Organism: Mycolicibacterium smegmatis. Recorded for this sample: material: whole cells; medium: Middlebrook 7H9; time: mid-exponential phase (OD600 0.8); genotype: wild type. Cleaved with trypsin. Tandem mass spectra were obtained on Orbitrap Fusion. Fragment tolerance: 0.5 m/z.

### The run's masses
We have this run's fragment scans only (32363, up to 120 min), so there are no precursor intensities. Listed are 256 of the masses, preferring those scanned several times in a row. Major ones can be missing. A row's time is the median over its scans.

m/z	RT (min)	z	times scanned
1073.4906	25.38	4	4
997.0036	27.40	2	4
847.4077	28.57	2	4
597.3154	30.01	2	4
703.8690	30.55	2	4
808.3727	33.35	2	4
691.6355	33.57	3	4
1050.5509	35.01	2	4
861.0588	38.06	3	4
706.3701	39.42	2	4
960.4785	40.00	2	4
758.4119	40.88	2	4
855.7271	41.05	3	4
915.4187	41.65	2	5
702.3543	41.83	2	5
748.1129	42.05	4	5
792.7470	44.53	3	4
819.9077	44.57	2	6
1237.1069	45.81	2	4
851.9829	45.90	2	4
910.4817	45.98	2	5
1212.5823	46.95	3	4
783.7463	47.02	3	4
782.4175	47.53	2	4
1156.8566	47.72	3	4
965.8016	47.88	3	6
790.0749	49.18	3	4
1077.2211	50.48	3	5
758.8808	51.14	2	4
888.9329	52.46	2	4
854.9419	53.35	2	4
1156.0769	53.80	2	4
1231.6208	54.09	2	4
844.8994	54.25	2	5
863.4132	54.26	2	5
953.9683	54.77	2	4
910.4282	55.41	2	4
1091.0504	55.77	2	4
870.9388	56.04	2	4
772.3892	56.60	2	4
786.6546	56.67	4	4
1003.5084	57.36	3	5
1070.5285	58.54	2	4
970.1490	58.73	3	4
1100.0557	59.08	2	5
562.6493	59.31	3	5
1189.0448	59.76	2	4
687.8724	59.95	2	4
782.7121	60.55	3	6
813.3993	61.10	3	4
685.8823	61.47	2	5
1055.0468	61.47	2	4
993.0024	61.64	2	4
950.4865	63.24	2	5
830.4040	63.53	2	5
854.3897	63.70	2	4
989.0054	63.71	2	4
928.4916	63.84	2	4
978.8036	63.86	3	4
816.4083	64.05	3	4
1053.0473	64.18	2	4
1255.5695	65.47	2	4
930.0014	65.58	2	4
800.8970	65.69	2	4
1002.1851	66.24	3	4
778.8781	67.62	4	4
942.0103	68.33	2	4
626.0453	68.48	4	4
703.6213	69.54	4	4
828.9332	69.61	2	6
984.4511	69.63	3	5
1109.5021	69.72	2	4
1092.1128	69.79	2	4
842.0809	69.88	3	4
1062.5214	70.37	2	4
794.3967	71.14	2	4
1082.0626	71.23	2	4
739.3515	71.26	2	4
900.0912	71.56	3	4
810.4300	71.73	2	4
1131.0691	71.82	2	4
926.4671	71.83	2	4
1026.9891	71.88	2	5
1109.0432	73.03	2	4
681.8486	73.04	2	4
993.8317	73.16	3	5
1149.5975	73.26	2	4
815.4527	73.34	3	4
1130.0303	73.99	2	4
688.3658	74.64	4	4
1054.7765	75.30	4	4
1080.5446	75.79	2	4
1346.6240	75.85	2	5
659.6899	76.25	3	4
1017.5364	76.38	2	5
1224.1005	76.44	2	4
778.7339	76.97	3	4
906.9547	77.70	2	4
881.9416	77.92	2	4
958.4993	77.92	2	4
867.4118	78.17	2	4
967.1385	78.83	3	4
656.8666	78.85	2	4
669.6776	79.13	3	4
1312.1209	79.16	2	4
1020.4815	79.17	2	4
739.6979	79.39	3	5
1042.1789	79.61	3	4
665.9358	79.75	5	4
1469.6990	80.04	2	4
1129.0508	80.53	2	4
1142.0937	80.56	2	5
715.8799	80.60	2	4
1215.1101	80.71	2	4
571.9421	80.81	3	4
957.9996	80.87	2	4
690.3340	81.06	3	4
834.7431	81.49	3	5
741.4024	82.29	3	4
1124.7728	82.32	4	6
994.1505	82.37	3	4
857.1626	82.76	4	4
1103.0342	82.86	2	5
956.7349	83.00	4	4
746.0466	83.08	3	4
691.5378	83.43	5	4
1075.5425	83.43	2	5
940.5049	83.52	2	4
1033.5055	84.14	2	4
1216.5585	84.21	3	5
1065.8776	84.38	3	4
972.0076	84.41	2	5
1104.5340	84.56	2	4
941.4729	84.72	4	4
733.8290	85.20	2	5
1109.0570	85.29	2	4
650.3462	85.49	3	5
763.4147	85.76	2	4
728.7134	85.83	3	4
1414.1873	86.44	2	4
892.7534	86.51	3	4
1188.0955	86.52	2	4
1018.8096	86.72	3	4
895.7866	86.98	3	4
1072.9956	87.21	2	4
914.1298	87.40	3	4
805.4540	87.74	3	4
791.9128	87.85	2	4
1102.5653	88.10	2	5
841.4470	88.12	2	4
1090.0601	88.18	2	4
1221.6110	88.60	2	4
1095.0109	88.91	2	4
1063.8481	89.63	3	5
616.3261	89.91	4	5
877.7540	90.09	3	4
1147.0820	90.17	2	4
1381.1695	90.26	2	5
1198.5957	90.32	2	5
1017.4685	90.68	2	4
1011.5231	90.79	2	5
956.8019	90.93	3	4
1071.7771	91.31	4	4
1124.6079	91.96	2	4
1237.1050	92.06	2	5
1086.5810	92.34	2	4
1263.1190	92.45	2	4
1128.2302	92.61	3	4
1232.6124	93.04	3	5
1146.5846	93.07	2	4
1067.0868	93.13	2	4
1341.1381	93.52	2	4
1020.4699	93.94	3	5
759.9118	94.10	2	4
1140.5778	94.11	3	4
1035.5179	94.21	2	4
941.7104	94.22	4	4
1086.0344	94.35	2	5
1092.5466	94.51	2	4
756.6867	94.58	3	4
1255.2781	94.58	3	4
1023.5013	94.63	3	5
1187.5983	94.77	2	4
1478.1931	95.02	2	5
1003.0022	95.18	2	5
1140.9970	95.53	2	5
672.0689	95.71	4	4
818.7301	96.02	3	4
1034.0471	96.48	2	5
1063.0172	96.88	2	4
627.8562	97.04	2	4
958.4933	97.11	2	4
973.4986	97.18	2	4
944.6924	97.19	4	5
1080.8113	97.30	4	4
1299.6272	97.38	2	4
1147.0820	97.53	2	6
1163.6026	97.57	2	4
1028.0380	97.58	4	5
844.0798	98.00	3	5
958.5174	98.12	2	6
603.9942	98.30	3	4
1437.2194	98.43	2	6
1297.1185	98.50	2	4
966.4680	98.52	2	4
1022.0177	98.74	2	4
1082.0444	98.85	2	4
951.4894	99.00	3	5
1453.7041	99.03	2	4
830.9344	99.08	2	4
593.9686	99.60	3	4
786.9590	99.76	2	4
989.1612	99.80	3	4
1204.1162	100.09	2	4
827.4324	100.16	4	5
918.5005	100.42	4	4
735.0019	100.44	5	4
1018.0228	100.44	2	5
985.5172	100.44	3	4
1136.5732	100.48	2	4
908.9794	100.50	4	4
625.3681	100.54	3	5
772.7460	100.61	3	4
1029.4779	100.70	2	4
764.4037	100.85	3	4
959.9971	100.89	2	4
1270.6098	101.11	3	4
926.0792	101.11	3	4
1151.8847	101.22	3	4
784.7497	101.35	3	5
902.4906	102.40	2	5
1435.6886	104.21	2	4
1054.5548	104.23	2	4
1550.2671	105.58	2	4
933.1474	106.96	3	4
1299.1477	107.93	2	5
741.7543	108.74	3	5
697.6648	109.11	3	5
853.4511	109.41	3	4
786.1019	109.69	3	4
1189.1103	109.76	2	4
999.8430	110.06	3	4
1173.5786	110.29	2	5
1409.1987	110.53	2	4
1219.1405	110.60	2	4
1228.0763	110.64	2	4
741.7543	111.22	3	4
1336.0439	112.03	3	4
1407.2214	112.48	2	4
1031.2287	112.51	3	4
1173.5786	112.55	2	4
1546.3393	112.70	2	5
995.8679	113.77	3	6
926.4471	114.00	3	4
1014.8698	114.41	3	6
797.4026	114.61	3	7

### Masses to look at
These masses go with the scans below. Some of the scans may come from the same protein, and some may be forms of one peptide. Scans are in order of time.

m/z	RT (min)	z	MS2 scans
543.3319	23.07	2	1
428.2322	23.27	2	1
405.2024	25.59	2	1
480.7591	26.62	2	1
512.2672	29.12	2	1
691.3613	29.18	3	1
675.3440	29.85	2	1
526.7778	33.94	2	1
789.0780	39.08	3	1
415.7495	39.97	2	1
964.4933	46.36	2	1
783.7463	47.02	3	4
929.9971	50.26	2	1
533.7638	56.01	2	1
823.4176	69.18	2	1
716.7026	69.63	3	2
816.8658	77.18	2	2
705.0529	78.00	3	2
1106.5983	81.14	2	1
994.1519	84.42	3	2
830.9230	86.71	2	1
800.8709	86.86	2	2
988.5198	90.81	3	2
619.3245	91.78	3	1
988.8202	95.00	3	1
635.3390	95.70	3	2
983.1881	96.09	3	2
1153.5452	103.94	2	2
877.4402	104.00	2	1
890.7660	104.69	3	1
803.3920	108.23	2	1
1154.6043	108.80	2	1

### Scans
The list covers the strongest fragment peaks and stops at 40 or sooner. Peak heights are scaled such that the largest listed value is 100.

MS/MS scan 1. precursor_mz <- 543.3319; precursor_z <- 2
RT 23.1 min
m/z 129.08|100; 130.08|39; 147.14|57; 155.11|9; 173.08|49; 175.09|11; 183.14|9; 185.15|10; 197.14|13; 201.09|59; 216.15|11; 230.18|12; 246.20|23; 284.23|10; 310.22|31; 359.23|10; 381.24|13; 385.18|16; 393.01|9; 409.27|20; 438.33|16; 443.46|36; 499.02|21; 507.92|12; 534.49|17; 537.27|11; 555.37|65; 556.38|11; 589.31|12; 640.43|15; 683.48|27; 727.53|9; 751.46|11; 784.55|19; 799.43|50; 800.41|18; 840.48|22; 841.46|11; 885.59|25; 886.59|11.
Ion assignments: 129.08 (y1-H2O), 555.37 (y5), 201.09 (b2), 147.14 (y1), 173.08 (a2), 443.46 (y8++), 683.48 (y6), 885.59 (y8), 246.20 (y2), 840.48 (b8), 784.55 (y7), 534.49 (parent-H2O++), 385.18 (b4-H2O), 507.92 (y9++), 841.46 (b8 13C), 556.38 (y5 13C), 886.59 (y8 13C), 359.23 (y3), 727.53 (b7), 393.01 (y7++), 183.14 (b2-H2O)
Match: AETTKPVLVK
Confidence: 99%
From: Dihydroorotate dehydrogenase (quinone) (pyrD, A0QZY9)

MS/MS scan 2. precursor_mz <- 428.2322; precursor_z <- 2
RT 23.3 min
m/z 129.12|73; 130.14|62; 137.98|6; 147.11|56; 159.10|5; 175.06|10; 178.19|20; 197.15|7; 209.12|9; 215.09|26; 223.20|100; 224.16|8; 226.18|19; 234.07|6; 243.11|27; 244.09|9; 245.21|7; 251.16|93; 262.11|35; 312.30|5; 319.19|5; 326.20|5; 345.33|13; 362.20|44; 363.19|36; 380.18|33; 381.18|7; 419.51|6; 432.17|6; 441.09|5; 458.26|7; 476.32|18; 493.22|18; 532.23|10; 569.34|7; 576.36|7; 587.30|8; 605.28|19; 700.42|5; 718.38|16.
Ion assignments: 223.20 (a2), 251.16 (b2), 129.12 (y1-H2O), 147.11 (y1), 362.20 (b3-H2O), 363.19 (y3), 262.11 (y2), 380.18 (b3), 605.28 (y5), 476.32 (y4), 493.22 (b4), 718.38 (y6), 587.30 (y5-H2O), 381.18 (b3 13C), 576.36 (b5-H2O), 458.26 (y4-H2O), 234.07 (b2-NH3), 700.42 (y6-H2O)
Match: HLELTDK
Confidence: 99%
From: Iron-dependent repressor IdeR (ideR, I7G7B5)

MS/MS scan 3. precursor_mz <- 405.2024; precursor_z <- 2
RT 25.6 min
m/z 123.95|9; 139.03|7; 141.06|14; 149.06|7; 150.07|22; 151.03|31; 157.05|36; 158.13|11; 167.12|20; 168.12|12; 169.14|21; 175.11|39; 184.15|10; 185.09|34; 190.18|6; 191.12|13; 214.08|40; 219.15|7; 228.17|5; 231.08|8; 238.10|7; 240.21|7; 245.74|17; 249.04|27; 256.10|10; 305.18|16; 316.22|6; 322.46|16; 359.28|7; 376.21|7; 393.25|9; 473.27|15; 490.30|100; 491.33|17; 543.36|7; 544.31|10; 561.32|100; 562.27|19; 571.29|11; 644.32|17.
Ion assignments: 490.30 (y4), 561.32 (y5), 175.11 (y1), 157.05 (y1-H2O), 249.04 (b2), 562.27 (y5 13C), 245.74 (y4++), 491.33 (y4 13C), 305.18 (y2-NH3), 473.27 (y4-NH3), 544.31 (y5-NH3), 393.25 (y3), 231.08 (b2-H2O), 376.21 (y3-NH3), 543.36 (y5-H2O)
Match: TM[+15.9949]APAFR
Confidence: 99%
From: Aminotransferase class III (MSMEI_1623, I7F950)

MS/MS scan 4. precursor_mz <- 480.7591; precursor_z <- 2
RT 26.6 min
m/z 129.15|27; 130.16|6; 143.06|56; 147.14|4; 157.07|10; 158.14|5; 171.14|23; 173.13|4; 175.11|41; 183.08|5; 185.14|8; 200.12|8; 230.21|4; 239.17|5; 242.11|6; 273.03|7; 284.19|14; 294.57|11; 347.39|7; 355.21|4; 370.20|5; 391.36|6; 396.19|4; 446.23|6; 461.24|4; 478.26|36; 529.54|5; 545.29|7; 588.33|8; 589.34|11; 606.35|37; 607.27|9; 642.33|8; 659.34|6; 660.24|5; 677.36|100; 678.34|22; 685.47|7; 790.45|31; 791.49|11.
Ion assignments: 677.36 (y6), 143.06 (a2), 175.11 (y1), 606.35 (y5), 478.26 (y4), 790.45 (y7), 171.14 (b2), 678.34 (y6 13C), 284.19 (b3), 791.49 (y7 13C), 589.34 (y5-NH3), 294.57 (y5-H2O++), 157.07 (y1-H2O), 607.27 (y5 13C), 588.33 (y5-H2O), 391.36 (y3), 659.34 (y6-H2O), 355.21 (b4), 461.24 (y4-NH3)
Match: GLIAQSTDR
Confidence: 99%
From: Tyrosine--tRNA ligase (tyrS, A0QYR4)

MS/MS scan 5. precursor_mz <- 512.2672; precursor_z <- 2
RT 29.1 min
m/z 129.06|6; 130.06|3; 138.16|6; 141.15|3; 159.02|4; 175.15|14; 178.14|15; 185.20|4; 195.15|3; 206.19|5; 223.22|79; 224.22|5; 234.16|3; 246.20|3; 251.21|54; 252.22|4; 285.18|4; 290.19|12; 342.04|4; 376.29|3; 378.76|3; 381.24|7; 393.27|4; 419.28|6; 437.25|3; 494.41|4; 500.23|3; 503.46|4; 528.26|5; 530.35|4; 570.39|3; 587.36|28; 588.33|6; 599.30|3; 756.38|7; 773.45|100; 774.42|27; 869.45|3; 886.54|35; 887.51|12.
Ion assignments: 773.45 (y6), 223.22 (a2), 251.21 (b2), 886.54 (y7), 587.36 (y5), 774.42 (y6 13C), 175.15 (y1), 887.51 (y7 13C), 756.38 (y6-NH3), 419.28 (b3-H2O), 588.33 (y5 13C), 393.27 (y3), 530.35 (y4), 494.41 (b4), 159.02 (immonium W), 503.46 (parent-H2O++), 570.39 (y5-NH3), 246.20 (y2), 869.45 (y7-NH3), 376.29 (y3-NH3), 437.25 (b3)
Match: HLWGHFAR
Confidence: 99%
From: Aminotransferase class III (MSMEI_1623, I7F950)

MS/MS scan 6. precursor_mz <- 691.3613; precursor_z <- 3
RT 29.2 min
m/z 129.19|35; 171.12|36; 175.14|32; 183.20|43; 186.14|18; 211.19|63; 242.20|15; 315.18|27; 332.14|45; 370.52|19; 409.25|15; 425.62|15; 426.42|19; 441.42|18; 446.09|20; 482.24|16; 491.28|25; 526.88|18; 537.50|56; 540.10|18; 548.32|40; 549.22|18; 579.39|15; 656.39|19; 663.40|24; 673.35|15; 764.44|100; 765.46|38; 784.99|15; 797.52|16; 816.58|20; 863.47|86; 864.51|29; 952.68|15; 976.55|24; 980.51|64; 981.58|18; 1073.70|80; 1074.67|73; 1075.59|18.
Ion assignments: 764.44 (y7), 863.47 (y8), 1073.70 (y10), 537.50 (y10++), 332.14 (y3 or y6++), 548.32 (y5), 765.46 (y7 13C), 171.12 (b2), 129.19 (y1-H2O), 864.51 (y8 13C), 315.18 (y3-NH3 or a4), 491.28 (b10-H2O++), 976.55 (y9), 663.40 (y6), 549.22 (y5 13C), 797.52 (b8 or b16-H2O++), 579.39 (b6), 242.20 (b3)
Match: IGATVHAM[+15.9949]TTPLVTDSEGKK
Confidence: 99%
From: Tyrosine--tRNA ligase (tyrS, A0QYR4)

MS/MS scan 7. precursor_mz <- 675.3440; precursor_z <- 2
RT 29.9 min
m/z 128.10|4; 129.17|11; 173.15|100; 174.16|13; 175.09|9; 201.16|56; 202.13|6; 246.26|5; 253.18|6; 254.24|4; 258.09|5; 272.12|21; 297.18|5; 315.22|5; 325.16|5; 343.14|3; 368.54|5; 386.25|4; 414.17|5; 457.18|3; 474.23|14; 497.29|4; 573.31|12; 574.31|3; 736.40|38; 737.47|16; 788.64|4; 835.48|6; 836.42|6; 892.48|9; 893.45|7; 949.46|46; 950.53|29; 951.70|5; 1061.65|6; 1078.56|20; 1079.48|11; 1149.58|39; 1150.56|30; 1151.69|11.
Ion assignments: 173.15 (a2), 201.16 (b2), 949.46 (y9), 1149.58 (y11), 736.40 (y6), 1150.56 (y11 13C), 950.53 (y9 13C), 272.12 (b3), 1078.56 (y10), 737.47 (y6 13C), 474.23 (y4), 573.31 (y5), 1079.48 (y10 13C), 175.09 (y1), 892.48 (y8), 835.48 (y7), 1061.65 (y10-NH3), 246.26 (y2), 497.29 (b6-H2O), 343.14 (y3-NH3), 457.18 (y4-NH3), 574.31 (y5 13C)
Match: TVAEGGVYVNNAR
Confidence: 99%
From: Tyrosine--tRNA ligase (tyrS, A0QYR4)

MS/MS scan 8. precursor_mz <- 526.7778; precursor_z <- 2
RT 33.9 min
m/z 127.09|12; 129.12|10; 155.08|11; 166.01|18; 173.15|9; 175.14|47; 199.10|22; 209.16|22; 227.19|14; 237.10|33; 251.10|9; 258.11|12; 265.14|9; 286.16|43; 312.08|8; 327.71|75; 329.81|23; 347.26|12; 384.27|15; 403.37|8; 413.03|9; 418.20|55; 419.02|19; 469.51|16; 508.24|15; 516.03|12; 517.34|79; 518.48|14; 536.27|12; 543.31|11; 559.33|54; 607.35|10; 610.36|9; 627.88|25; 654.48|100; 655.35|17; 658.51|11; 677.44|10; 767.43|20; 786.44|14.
Ion assignments: 654.48 (y6), 517.34 (y5), 327.71 (y6++), 418.20 (y4), 175.14 (y1), 286.16 (b3), 767.43 (y7), 419.02 (y4 13C), 655.35 (y6 13C), 469.51 (y9++), 384.27 (y7++), 518.48 (y5 13C), 258.11 (a3), 347.26 (y3), 536.27 (b5), 155.08 (b2-H2O), 607.35 (a6), 173.15 (b2)
Match: DGLLHVAGDR
Confidence: 99%
From: Iron-dependent repressor IdeR (ideR, I7G7B5)

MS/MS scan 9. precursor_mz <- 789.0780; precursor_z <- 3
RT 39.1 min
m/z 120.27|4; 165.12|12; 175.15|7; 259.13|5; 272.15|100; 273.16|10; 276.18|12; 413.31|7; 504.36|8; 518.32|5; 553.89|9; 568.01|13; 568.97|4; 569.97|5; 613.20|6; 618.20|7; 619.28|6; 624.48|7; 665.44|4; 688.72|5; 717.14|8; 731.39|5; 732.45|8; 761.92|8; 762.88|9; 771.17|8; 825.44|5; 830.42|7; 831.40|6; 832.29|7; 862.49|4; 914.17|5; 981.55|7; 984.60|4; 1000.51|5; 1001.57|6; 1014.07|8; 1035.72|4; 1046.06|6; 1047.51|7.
Ion assignments: 272.15 (y2), 568.01 (b10++), 276.18 (b2), 761.92 (y16-H2O++), 717.14 (b14++), 771.17 (y16++), 175.15 (y1), 624.48 (b11++), 413.31 (b7++), 518.32 (b9++), 259.13 (b2-NH3), 688.72 (b13++), 825.44 (b7), 862.49 (y8), 1035.72 (b9)
Match: FQQAGHRPIVLAGGATGM[+15.9949]IGDPR
Confidence: 99%
From: Tyrosine--tRNA ligase (tyrS, A0QYR4)

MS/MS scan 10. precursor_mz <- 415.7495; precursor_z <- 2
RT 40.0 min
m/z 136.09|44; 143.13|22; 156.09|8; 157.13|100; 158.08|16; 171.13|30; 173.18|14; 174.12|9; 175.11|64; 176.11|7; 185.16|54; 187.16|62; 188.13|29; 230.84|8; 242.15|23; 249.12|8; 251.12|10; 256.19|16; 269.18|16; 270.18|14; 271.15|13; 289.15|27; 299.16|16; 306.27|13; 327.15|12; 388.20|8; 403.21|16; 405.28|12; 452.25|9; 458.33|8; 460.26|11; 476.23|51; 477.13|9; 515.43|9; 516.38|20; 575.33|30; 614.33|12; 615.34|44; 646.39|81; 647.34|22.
Ion assignments: 157.13 (a2), 646.39 (y6), 175.11 (y1), 185.16 (b2), 476.23 (y4), 575.33 (y5), 289.15 (y2-NH3), 647.34 (y6 13C), 256.19 (b3), 306.27 (y2), 405.28 (y3), 477.13 (y4 13C), 388.20 (y3-NH3), 458.33 (y4-H2O)
Match: ALAVAVMR
Confidence: 99%
From: Iron-dependent repressor IdeR (ideR, I7G7B5)

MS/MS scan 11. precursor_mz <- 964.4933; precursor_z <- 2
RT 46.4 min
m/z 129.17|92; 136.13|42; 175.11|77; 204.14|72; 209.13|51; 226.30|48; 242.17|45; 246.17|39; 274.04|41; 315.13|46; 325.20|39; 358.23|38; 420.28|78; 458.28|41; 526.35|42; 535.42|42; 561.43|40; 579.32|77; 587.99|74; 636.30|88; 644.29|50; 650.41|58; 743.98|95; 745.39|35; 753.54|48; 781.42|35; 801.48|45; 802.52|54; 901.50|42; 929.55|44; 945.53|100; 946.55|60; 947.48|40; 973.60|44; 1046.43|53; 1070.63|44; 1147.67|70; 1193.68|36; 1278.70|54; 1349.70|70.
Ion assignments: 945.53 (y9), 743.98 (y14++), 129.17 (y1-H2O), 636.30 (y6), 420.28 (y4), 579.32 (b6), 204.14 (y2), 1349.70 (y13), 1147.67 (y11), 946.55 (y9 13C), 650.41 (b7), 1278.70 (y12), 1046.43 (y10), 242.17 (b3), 535.42 (y5), 561.43 (b6-H2O), 325.20 (b4-H2O), 1193.68 (b12), 781.42 (b8)
Match: IGATVHAMTTPLVTDSEGK
Confidence: 99%
From: Tyrosine--tRNA ligase (tyrS, A0QYR4)

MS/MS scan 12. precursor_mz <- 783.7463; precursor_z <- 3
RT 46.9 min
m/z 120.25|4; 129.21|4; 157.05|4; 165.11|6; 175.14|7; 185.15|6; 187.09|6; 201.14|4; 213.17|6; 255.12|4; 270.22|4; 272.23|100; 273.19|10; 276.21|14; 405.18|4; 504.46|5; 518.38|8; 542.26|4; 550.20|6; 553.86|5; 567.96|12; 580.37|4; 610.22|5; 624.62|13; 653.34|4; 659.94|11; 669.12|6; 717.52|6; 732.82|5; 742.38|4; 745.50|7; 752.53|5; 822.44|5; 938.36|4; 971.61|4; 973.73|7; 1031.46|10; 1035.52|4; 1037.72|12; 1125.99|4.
Relative to scan 9, this peptide measures about 16.00 Da lighter. Shared peaks include that scan's b2, b9, b9++, b10++, b11++, y1 and y2.
Ion assignments: 272.23 (y2), 276.21 (b2), 624.62 (b11++), 1037.72 (y21++), 567.96 (b10++), 659.94 (b12++), 1031.46 (y11), 518.38 (b9++), 745.50 (y7), 175.14 (y1), 752.53 (b15++), 822.44 (b17-H2O++), 938.36 (y19++), 255.12 (y2-NH3), 1035.52 (b9), 157.05 (y1-H2O)
Match: FQQAGHRPIVLAGGATGMIGDPR
Confidence: 99%
From: Tyrosine--tRNA ligase (tyrS, A0QYR4)

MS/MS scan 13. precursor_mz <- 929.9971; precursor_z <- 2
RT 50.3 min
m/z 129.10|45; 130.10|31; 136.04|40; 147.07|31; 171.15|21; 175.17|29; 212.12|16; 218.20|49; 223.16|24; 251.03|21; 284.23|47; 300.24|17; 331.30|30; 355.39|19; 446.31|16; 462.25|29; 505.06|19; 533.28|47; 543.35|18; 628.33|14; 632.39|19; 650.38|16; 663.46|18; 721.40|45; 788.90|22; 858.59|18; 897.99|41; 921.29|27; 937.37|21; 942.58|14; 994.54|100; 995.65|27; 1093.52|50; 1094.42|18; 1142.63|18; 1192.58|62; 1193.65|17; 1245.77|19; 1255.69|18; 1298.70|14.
Against scan 4, this peptide measures about 898.48 Da heavier. The peaks in common include scan 4's b2, b3 and b4.
Ion assignments: 218.20 (y2), 533.28 (y5), 284.23 (b3), 129.10 (y1-H2O), 147.07 (y1), 331.30 (y3), 921.29 (parent-H2O++), 788.90 (y15++), 171.15 (b2), 355.39 (b4), 1142.63 (b11), 1255.69 (b12), 446.31 (y4), 628.33 (b12++), 1298.70 (a13), 942.58 (b9)
Match: GLIAQSTDREALASDLAK
Confidence: 99%
From: Tyrosine--tRNA ligase (tyrS, A0QYR4)

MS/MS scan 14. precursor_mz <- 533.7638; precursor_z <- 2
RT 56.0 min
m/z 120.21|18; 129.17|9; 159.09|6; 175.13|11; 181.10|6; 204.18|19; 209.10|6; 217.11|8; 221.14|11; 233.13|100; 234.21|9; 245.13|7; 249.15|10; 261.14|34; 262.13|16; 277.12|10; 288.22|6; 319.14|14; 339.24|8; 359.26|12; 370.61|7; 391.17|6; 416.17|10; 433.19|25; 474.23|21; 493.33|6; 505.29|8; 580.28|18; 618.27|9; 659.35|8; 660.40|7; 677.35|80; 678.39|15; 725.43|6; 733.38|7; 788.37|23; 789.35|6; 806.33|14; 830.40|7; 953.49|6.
Ion assignments: 233.13 (a2), 677.35 (y6), 261.14 (b2), 433.19 (y4), 788.37 (y7-H2O), 204.18 (y2), 580.28 (y5), 120.21 (immonium F), 678.39 (y6 13C), 319.14 (y3), 806.33 (y7), 416.17 (y4-NH3), 129.17 (y1-H2O), 339.24 (y6++), 659.35 (y6-H2O), 217.11 (y4++), 953.49 (y8)
Match: LFEPFNDGK
Confidence: 99%
From: Aminotransferase class III (MSMEI_1623, I7F950)

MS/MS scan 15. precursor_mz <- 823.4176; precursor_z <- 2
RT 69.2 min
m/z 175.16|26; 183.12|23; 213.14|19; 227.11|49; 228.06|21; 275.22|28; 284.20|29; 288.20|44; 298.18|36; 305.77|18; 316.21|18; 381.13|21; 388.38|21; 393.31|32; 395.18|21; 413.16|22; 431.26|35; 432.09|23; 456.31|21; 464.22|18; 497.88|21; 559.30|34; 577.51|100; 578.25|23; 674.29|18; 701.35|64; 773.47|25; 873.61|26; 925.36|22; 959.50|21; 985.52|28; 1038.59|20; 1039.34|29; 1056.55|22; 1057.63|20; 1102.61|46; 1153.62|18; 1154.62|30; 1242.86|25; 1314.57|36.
Ion assignments: 701.35 (y7), 227.11 (b2-H2O), 1102.61 (y11), 288.20 (a3), 298.18 (b3-H2O), 431.26 (b4), 275.22 (y3), 873.61 (y9), 773.47 (b7), 413.16 (b4-H2O), 388.38 (y4), 316.21 (b3)
Match: [+42.0106]-TTADITQTAPTDLGAK
Confidence: 90%
From: Aminotransferase class III (MSMEI_1623, I7F950)

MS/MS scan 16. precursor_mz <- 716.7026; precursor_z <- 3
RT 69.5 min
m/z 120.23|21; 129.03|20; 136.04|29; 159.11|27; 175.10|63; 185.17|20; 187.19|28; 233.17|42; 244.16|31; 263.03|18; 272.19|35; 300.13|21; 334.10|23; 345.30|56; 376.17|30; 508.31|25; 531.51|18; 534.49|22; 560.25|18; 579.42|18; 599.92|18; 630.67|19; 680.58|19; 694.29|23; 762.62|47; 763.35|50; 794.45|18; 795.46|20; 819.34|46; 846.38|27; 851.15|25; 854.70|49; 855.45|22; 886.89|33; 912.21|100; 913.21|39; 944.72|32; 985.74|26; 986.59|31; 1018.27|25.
Ion assignments: 175.10 (y1), 345.30 (y3), 233.17 (a2), 886.89 (y16++), 376.17 (b3), 851.15 (y15++), 120.23 (immonium F), 630.67 (y11++), 680.58 (y12++), 794.45 (y14++), 560.25 (b5)
Match: IFDALNNVESM[+15.9949]RPAIDAVR selected as M+1
Confidence: 75%
From: Pyruvate carboxylase (pca, I7G857), if the peptide is right

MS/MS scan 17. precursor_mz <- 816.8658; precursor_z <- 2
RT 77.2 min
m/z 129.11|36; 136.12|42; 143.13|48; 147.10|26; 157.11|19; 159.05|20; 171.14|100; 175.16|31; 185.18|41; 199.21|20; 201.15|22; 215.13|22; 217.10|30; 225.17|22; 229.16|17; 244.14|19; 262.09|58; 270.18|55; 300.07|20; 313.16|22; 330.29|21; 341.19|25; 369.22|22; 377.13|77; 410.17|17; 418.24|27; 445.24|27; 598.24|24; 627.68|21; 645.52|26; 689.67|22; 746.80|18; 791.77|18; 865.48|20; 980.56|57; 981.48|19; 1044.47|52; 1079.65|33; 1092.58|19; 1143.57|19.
Ion assignments: 377.13 (b3), 262.09 (b2), 270.18 (y2-H2O), 1044.47 (y8), 136.12 (immonium Y), 175.16 (y1), 598.24 (y4), 157.11 (y1-H2O), 1143.57 (y9), 244.14 (b2-H2O)
Match: M[+15.9949]NDLVDTTEM[+15.9949]YLR
Confidence: 99%
From: Iron-dependent repressor IdeR (ideR, I7G7B5)

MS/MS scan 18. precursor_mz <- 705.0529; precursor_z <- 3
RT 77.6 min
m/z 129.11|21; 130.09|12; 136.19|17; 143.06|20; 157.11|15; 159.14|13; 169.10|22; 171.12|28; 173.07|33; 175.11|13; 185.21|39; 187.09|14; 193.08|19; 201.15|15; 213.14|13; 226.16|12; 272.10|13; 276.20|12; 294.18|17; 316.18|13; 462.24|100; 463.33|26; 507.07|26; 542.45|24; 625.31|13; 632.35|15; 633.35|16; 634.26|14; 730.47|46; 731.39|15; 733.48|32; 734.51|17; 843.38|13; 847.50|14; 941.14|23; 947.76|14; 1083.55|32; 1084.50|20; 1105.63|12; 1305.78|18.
Ion assignments: 462.24 (y4), 730.47 (b7), 173.07 (a2), 1083.55 (b11), 733.48 (y7), 463.33 (y4 13C), 507.07 (b10++ or y10-H2O++), 542.45 (b11++ or y11-H2O++), 129.11 (y1-H2O), 1084.50 (b11 13C), 294.18 (y2), 734.51 (y7 13C), 136.19 (immonium Y), 731.39 (b7 13C), 632.35 (y6), 201.15 (b2), 272.10 (b3), 625.31 (b13-H2O++), 276.20 (y2-H2O)
Match: SIAYHGTPQGALAITGIPAFK
Confidence: 99%
From: Aminotransferase class III (MSMEI_1623, I7F950)

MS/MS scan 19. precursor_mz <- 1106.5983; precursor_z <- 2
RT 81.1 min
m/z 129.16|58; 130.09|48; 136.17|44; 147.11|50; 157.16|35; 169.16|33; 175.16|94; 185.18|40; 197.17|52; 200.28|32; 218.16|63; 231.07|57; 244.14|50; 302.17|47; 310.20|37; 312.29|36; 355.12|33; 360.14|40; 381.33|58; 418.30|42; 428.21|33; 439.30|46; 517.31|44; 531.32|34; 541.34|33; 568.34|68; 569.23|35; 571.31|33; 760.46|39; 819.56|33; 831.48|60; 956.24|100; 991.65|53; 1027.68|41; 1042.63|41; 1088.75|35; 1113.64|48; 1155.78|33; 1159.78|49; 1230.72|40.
Ion assignments: 956.24 (y18++), 218.16 (y2), 831.48 (y8), 129.16 (y1-H2O), 231.07 (b2), 991.65 (y19++), 147.11 (y1), 1159.78 (y11), 302.17 (b3), 418.30 (y4), 1230.72 (y12), 1088.75 (y10), 531.32 (y5)
Match: MVAPVLEEIAAEKGDQLTVAK
Confidence: 99%
From: Thioredoxin (trxA, I7GGS5)

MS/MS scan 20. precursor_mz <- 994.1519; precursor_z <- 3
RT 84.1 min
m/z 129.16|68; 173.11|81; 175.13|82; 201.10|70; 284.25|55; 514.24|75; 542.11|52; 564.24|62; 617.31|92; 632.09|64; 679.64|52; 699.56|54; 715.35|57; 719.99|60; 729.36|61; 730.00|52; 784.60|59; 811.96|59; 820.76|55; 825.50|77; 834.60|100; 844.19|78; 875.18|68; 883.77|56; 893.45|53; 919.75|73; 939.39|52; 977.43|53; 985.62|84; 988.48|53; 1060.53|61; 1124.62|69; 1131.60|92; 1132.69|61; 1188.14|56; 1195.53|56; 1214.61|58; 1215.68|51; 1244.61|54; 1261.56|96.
Ion assignments: 1261.56 (b12), 175.13 (y1), 173.11 (a2), 844.19 (b17++ or b25+++), 201.10 (b2), 1124.62 (y9), 564.24 (y4), 729.36 (b14++), 811.96 (y15++), 1195.53 (y10), 893.45 (b18++ or b26+++), 977.43 (y8), 988.48 (parent-H2O+++), 542.11 (b5)
Match: TVFGHGYTFGGHPVSAAVAM[+15.9949]ANLDIFER
Confidence: 90%
From: Aminotransferase class III (MSMEI_1623, I7F950)

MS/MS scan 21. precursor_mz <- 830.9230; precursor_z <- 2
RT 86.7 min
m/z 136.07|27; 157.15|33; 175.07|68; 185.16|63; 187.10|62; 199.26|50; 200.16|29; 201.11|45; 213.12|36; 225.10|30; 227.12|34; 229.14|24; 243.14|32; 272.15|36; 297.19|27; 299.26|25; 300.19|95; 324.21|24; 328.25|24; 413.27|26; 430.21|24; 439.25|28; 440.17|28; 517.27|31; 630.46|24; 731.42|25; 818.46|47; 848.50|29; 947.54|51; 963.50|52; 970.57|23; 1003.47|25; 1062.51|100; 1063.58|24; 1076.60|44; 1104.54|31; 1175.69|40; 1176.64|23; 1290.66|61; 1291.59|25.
Ion assignments: 1062.51 (y10), 300.19 (b3), 175.07 (y1), 187.10 (b2), 1290.66 (y12), 947.54 (y9), 818.46 (y8), 1175.69 (y11), 272.15 (a3), 157.15 (y1-H2O), 517.27 (y5), 413.27 (y4-NH3), 1003.47 (a10), 731.42 (y7), 1291.59 (y12 13C), 630.46 (y6), 1063.58 (y10 13C), 430.21 (y4), 1176.64 (y11 13C)
Match: GELADLDESTLSAALR
Confidence: 99%
From: Tyrosine--tRNA ligase (tyrS, A0QYR4)

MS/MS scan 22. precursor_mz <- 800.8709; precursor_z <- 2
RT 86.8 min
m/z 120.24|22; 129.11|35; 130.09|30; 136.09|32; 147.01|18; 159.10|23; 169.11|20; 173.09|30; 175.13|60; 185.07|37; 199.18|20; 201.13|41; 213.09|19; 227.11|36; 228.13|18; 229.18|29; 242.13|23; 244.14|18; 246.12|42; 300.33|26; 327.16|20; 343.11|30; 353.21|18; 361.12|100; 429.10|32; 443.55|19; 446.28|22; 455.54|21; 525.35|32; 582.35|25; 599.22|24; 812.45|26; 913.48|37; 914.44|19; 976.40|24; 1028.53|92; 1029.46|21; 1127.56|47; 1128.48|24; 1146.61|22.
Ion assignments: 361.12 (b3), 1028.53 (y8), 175.13 (y1), 1127.56 (y9), 246.12 (b2), 913.48 (y7), 136.09 (immonium Y), 343.11 (b3-H2O), 229.18 (b2-NH3), 812.45 (y6), 582.35 (y4), 1128.48 (y9 13C), 446.28 (a4), 1029.46 (y8 13C), 914.44 (y7 13C)
Match: MNDLVDTTEMYLR
Confidence: 99%
From: Iron-dependent repressor IdeR (ideR, I7G7B5)

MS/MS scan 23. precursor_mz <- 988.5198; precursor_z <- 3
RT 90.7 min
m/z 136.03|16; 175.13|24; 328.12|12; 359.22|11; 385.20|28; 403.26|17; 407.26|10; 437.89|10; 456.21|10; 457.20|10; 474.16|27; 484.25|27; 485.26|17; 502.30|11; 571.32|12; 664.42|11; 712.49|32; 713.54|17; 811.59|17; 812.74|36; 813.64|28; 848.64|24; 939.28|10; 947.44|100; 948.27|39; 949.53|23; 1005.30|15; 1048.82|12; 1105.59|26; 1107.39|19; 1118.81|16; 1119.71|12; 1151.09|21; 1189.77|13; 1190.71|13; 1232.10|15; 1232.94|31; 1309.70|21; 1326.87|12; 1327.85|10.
Ion assignments: 947.44 (y18++), 812.74 (y15++), 712.49 (y6), 385.20 (b4-H2O), 484.25 (b5-H2O), 175.13 (y1), 403.26 (b4), 713.54 (y6 13C), 811.59 (y7), 136.03 (immonium Y), 1118.81 (y10), 1232.10 (y23++ or b24++), 1189.77 (y11), 1119.71 (y10 13C), 1326.87 (y12), 502.30 (b5 or y4), 1327.85 (y12 13C)
Match: GPM[+15.9949]TVYSGFDPTAPSLHAGHLVPLLTLR
Confidence: 90%
From: Tyrosine--tRNA ligase (tyrS, A0QYR4)

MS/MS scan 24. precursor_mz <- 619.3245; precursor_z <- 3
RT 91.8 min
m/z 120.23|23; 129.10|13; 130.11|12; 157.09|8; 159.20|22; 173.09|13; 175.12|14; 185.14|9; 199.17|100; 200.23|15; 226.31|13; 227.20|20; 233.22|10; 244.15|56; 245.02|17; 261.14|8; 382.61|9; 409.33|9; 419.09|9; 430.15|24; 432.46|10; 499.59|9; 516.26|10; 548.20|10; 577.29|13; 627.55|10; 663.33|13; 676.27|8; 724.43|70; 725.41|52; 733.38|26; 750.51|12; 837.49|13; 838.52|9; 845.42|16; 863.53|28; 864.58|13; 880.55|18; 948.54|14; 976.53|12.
Ion assignments: 863.53 (b7), 733.38 (y7), 880.55 (y8), 845.42 (b7-H2O), 864.58 (b7 13C), 663.33 (b5), 129.10 (y1-H2O), 976.53 (b8), 516.26 (b4), 432.46 (b7++ or y8-NH3++), 419.09 (b3), 676.27 (y6)
Match: FDRPFLSIFGESELAK
Confidence: 90%
From: Dipeptidyl aminopeptidase/acylaminoacyl peptidase (MSMEI_3968, I7GB93)

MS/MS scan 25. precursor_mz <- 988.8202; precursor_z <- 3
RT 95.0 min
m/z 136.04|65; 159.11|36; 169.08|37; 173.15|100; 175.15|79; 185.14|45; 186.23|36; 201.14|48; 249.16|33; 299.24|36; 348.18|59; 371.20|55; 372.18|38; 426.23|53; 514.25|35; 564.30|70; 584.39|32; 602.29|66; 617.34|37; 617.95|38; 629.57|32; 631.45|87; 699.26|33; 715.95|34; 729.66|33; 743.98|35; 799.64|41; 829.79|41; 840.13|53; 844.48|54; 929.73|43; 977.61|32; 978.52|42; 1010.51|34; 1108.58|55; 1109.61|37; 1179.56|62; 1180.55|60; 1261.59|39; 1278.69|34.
Compared with scan 20, this peptide measures about 16.00 Da lighter. The peaks in common include scan 20's b2, b12, b14++, y1, y4 and y8. Moved by the same mass: scan 20's y9 to 1108.58, y10 to 1179.56.
Ion assignments: 173.15 (a2), 631.45 (b12++), 175.15 (y1), 564.30 (y4), 136.04 (immonium Y), 1179.56 (y10), 348.18 (b3), 1108.58 (y9), 201.14 (b2), 1261.59 (b12), 1109.61 (y9 13C), 1278.69 (y11), 1010.51 (b9), 729.66 (b14++), 977.61 (y8)
Match: TVFGHGYTFGGHPVSAAVAMANLDIFER
Confidence: 90%
From: Aminotransferase class III (MSMEI_1623, I7F950)

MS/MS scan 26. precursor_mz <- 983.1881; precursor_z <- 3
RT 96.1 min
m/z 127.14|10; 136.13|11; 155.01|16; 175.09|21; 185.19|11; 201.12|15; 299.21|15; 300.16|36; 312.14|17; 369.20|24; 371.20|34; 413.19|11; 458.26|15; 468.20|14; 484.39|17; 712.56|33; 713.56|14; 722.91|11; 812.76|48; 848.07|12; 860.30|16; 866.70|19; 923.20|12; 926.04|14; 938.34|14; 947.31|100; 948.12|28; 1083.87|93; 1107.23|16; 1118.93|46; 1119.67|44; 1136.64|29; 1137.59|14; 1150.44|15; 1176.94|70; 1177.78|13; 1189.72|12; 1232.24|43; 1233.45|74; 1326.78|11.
Relative to scan 23, the neutral mass is about 16.00 Da lighter. Shared peaks include scan 23's y1, y6, y11, y12, y15++ and y18++.
Ion assignments: 947.31 (y18++), 812.76 (y15++), 1118.93 (y10 or b22++), 712.56 (y6), 369.20 (b4-H2O), 175.09 (y1), 484.39 (y4-H2O), 155.01 (b2), 1150.44 (y22++), 458.26 (a5), 468.20 (b5-H2O), 713.56 (y6 13C), 938.34 (y18-H2O++), 848.07 (y16++), 1189.72 (y11), 136.13 (immonium Y), 1326.78 (y12), 127.14 (a2)
Match: GPMTVYSGFDPTAPSLHAGHLVPLLTLR
Confidence: 90%
From: Tyrosine--tRNA ligase (tyrS, A0QYR4)

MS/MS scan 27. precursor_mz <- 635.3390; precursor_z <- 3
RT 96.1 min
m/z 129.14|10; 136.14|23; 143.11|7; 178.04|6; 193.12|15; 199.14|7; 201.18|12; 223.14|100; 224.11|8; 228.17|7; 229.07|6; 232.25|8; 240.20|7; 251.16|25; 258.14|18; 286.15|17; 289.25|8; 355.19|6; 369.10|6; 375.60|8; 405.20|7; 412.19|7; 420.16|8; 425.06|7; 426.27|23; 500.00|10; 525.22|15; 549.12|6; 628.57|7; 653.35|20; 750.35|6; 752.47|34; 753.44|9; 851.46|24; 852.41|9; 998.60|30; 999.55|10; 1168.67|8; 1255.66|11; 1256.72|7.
Ion assignments: 223.14 (a2), 752.47 (y7), 998.60 (y9), 251.16 (b2), 851.46 (y8), 426.27 (y4), 136.14 (immonium Y), 653.35 (y6), 525.22 (y5), 1255.66 (y12), 999.55 (y9 13C), 500.00 (y9++), 852.41 (y8 13C), 753.44 (y7 13C), 232.25 (y2), 1168.67 (y11), 1256.72 (y12 13C), 628.57 (y12++), 240.20 (b4++), 369.10 (y3)
Match: SYIDGLSGLFVVQVGHGR
Confidence: 99%
From: Aminotransferase class III (MSMEI_1623, I7F950)

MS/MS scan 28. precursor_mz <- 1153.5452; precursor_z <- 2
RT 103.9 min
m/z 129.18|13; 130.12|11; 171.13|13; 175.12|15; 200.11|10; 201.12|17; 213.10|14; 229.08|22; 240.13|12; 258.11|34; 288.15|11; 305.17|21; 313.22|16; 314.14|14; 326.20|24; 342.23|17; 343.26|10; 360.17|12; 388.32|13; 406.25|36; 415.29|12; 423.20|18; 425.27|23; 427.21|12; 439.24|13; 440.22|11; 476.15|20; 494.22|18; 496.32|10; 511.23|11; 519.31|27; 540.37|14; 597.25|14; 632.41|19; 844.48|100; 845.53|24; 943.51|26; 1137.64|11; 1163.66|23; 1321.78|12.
Ion assignments: 844.48 (y8), 406.25 (y4), 258.11 (b3), 519.31 (y5), 943.51 (y9), 845.53 (y8 13C), 1163.66 (y11), 305.17 (y3), 632.41 (y6), 201.12 (y2-NH3), 171.13 (b2), 129.18 (y1-H2O), 240.13 (b3-H2O), 288.15 (y3-NH3), 200.11 (y2-H2O)
Match: IGSMFAC[+57.0215]NDFGYVPDIITSAK
Confidence: 90%
From: Aminotransferase class III (MSMEI_1623, I7F950)

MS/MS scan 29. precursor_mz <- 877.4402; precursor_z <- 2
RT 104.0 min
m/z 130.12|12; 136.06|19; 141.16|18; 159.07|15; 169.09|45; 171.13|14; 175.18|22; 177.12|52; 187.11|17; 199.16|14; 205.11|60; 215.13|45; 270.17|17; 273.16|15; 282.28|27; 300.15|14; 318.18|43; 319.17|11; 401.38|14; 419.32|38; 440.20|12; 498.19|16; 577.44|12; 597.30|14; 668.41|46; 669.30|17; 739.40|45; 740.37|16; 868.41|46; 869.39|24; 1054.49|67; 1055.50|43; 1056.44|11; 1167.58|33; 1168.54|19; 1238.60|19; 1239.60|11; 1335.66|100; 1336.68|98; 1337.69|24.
Ion assignments: 1335.66 (y11), 1336.68 (y11 13C), 1054.49 (y8), 205.11 (b2), 177.12 (a2), 668.41 (y5), 739.40 (y6), 318.18 (b3), 1055.50 (y8 13C), 419.32 (b4), 1167.58 (y9), 175.18 (y1), 1168.54 (y9 13C), 136.06 (immonium Y), 1238.60 (y10), 669.30 (y5 13C), 187.11 (b2-H2O), 498.19 (y3), 740.37 (y6 13C), 159.07 (immonium W), 401.38 (b4-H2O), 300.15 (b3-H2O), 1239.60 (y10 13C)
Match: GFLTPALWEAGLYC[+57.0215]R
Confidence: 99%
From: Aminotransferase class III (MSMEI_1623, I7F950)

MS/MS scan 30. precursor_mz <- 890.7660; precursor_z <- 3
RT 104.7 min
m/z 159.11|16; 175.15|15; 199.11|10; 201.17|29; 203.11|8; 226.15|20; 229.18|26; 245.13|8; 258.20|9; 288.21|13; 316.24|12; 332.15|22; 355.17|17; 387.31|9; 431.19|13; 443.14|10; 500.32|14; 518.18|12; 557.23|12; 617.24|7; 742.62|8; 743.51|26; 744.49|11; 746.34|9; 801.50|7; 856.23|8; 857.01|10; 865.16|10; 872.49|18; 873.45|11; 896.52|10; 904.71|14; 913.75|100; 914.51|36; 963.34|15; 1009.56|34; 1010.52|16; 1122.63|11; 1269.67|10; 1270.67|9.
Ion assignments: 913.75 (y15++), 1009.56 (y8), 201.17 (a2), 743.51 (y6), 229.18 (b2), 872.49 (y7), 159.11 (immonium W), 1010.52 (y8 13C), 963.34 (y16++), 175.15 (y1), 904.71 (y15-H2O++), 500.32 (y4), 288.21 (y2), 431.19 (b4), 316.24 (b3), 873.45 (y7 13C), 1122.63 (y9), 744.49 (y6 13C), 1269.67 (y10), 865.16 (y14++), 1270.67 (y10 13C), 746.34 (b6), 387.31 (y3)
Match: VESDEWVPQESDFLHEGWLVLR
Confidence: 99%
From: Tyrosine--tRNA ligase (tyrS, A0QYR4)

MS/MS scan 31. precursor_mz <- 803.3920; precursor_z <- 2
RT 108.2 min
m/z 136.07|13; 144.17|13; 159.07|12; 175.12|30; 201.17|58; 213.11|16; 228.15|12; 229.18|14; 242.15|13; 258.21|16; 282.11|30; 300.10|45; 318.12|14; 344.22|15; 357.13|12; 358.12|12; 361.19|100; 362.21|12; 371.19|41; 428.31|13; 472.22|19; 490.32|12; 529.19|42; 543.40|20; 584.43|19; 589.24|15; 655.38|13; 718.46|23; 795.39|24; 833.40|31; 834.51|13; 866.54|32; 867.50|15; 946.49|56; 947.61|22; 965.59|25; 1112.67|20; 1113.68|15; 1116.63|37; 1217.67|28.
Ion assignments: 361.19 (y2), 946.49 (y7), 300.10 (b3-H2O), 529.19 (b6-H2O), 371.19 (b4-H2O), 1116.63 (y9), 833.40 (y6), 175.12 (y1), 1217.67 (y10), 718.46 (y5), 947.61 (y7 13C), 472.22 (b5-H2O), 213.11 (b2-H2O), 589.24 (y4), 344.22 (y2-NH3), 318.12 (b3), 834.51 (y6 13C), 144.17 (b1), 159.07 (immonium W), 490.32 (b5), 362.21 (y2 13C)
Match: [+42.0106]-TSSATGILDELDWR
Confidence: 99%
From: Tyrosine--tRNA ligase (tyrS, A0QYR4)

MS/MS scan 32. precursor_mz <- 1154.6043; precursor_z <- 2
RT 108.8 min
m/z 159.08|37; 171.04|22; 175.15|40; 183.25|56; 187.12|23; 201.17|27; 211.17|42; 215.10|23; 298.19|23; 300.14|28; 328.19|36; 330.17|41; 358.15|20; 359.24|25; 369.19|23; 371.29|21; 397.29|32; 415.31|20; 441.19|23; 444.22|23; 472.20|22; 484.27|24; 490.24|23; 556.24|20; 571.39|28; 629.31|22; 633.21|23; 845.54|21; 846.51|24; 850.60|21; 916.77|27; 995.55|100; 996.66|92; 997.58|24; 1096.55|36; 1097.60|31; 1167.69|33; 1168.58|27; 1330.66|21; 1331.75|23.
Ion assignments: 995.55 (y9), 183.25 (b2-H2O), 330.17 (b3-H2O), 175.15 (y1), 159.08 (immonium W), 1096.55 (y10), 1167.69 (y11), 1097.60 (y10 13C), 201.17 (b2), 1168.58 (y11 13C), 1330.66 (y12), 358.15 (y3-NH3)
Match: LSFFPLWSYATPPAIELAER
Confidence: 90%
From: Aminotransferase class III (MSMEI_1623, I7F950)

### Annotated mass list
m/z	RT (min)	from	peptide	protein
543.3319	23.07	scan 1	AETTKPVLVK	pyrD
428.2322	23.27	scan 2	HLELTDK	ideR
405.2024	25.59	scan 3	TM[+15.9949]APAFR	Aminotransferase class III (I7F950)
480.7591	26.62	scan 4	GLIAQSTDR	tyrS
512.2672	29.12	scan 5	HLWGHFAR	Aminotransferase class III (I7F950)
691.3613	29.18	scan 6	IGATVHAM[+15.9949]TTPLVTDSEGKK	tyrS
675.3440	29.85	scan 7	TVAEGGVYVNNAR	tyrS
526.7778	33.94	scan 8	DGLLHVAGDR	ideR
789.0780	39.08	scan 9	FQQAGHRPIVLAGGATGM[+15.9949]IGDPR	tyrS
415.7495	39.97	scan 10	ALAVAVMR	ideR
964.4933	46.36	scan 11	IGATVHAMTTPLVTDSEGK	tyrS
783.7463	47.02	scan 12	FQQAGHRPIVLAGGATGMIGDPR	tyrS
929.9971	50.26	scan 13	GLIAQSTDREALASDLAK	tyrS
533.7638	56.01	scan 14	LFEPFNDGK	Aminotransferase class III (I7F950)
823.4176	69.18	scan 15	[+42.0106]-TTADITQTAPTDLGAK	Aminotransferase class III (I7F950)
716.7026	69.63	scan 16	IFDALNNVESM[+15.9949]RPAIDAVR selected as M+1 (uncertain)	pca, if the peptide is right
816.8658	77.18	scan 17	M[+15.9949]NDLVDTTEM[+15.9949]YLR	ideR
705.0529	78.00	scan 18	SIAYHGTPQGALAITGIPAFK	Aminotransferase class III (I7F950)
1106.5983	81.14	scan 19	MVAPVLEEIAAEKGDQLTVAK	trxA
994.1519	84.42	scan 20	TVFGHGYTFGGHPVSAAVAM[+15.9949]ANLDIFER	Aminotransferase class III (I7F950)
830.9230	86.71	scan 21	GELADLDESTLSAALR	tyrS
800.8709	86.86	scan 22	MNDLVDTTEMYLR	ideR
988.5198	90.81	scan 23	GPM[+15.9949]TVYSGFDPTAPSLHAGHLVPLLTLR	tyrS
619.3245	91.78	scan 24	FDRPFLSIFGESELAK	Dipeptidyl aminopeptidase/acylaminoacyl peptidase (I7GB93)
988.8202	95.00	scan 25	TVFGHGYTFGGHPVSAAVAMANLDIFER	Aminotransferase class III (I7F950)
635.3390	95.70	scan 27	SYIDGLSGLFVVQVGHGR	Aminotransferase class III (I7F950)
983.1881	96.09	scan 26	GPMTVYSGFDPTAPSLHAGHLVPLLTLR	tyrS
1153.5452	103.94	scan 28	IGSMFAC[+57.0215]NDFGYVPDIITSAK	Aminotransferase class III (I7F950)
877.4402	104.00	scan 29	GFLTPALWEAGLYC[+57.0215]R	Aminotransferase class III (I7F950)
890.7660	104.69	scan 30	VESDEWVPQESDFLHEGWLVLR	tyrS
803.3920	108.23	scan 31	[+42.0106]-TSSATGILDELDWR	tyrS
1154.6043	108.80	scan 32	LSFFPLWSYATPPAIELAER	Aminotransferase class III (I7F950)

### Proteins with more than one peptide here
- Scans 2, 8, 10, 17 and 22: 4 peptides of Iron-dependent repressor IdeR (ideR, I7G7B5). These scans cover residues 1-13, 51-67 and 70-77 of its 230 residues.
- Scans 3, 5, 14, 15, 18, 20, 25, 27, 28, 29 and 32: 10 peptides of Aminotransferase class III (MSMEI_1623, I7F950). These scans cover residues 6-21, 25-32, 57-74, 88-107, 155-175, 275-295, 313-349, 358-364 and 411-425 of its 465 residues.
- Scans 4, 6, 7, 9, 11, 12, 13, 21, 23, 26, 30 and 31: 10 peptides of Tyrosine--tRNA ligase (tyrS, A0QYR4). These scans cover residues 6-65, 67-89, 219-238, 335-350 and 387-421 of its 440 residues.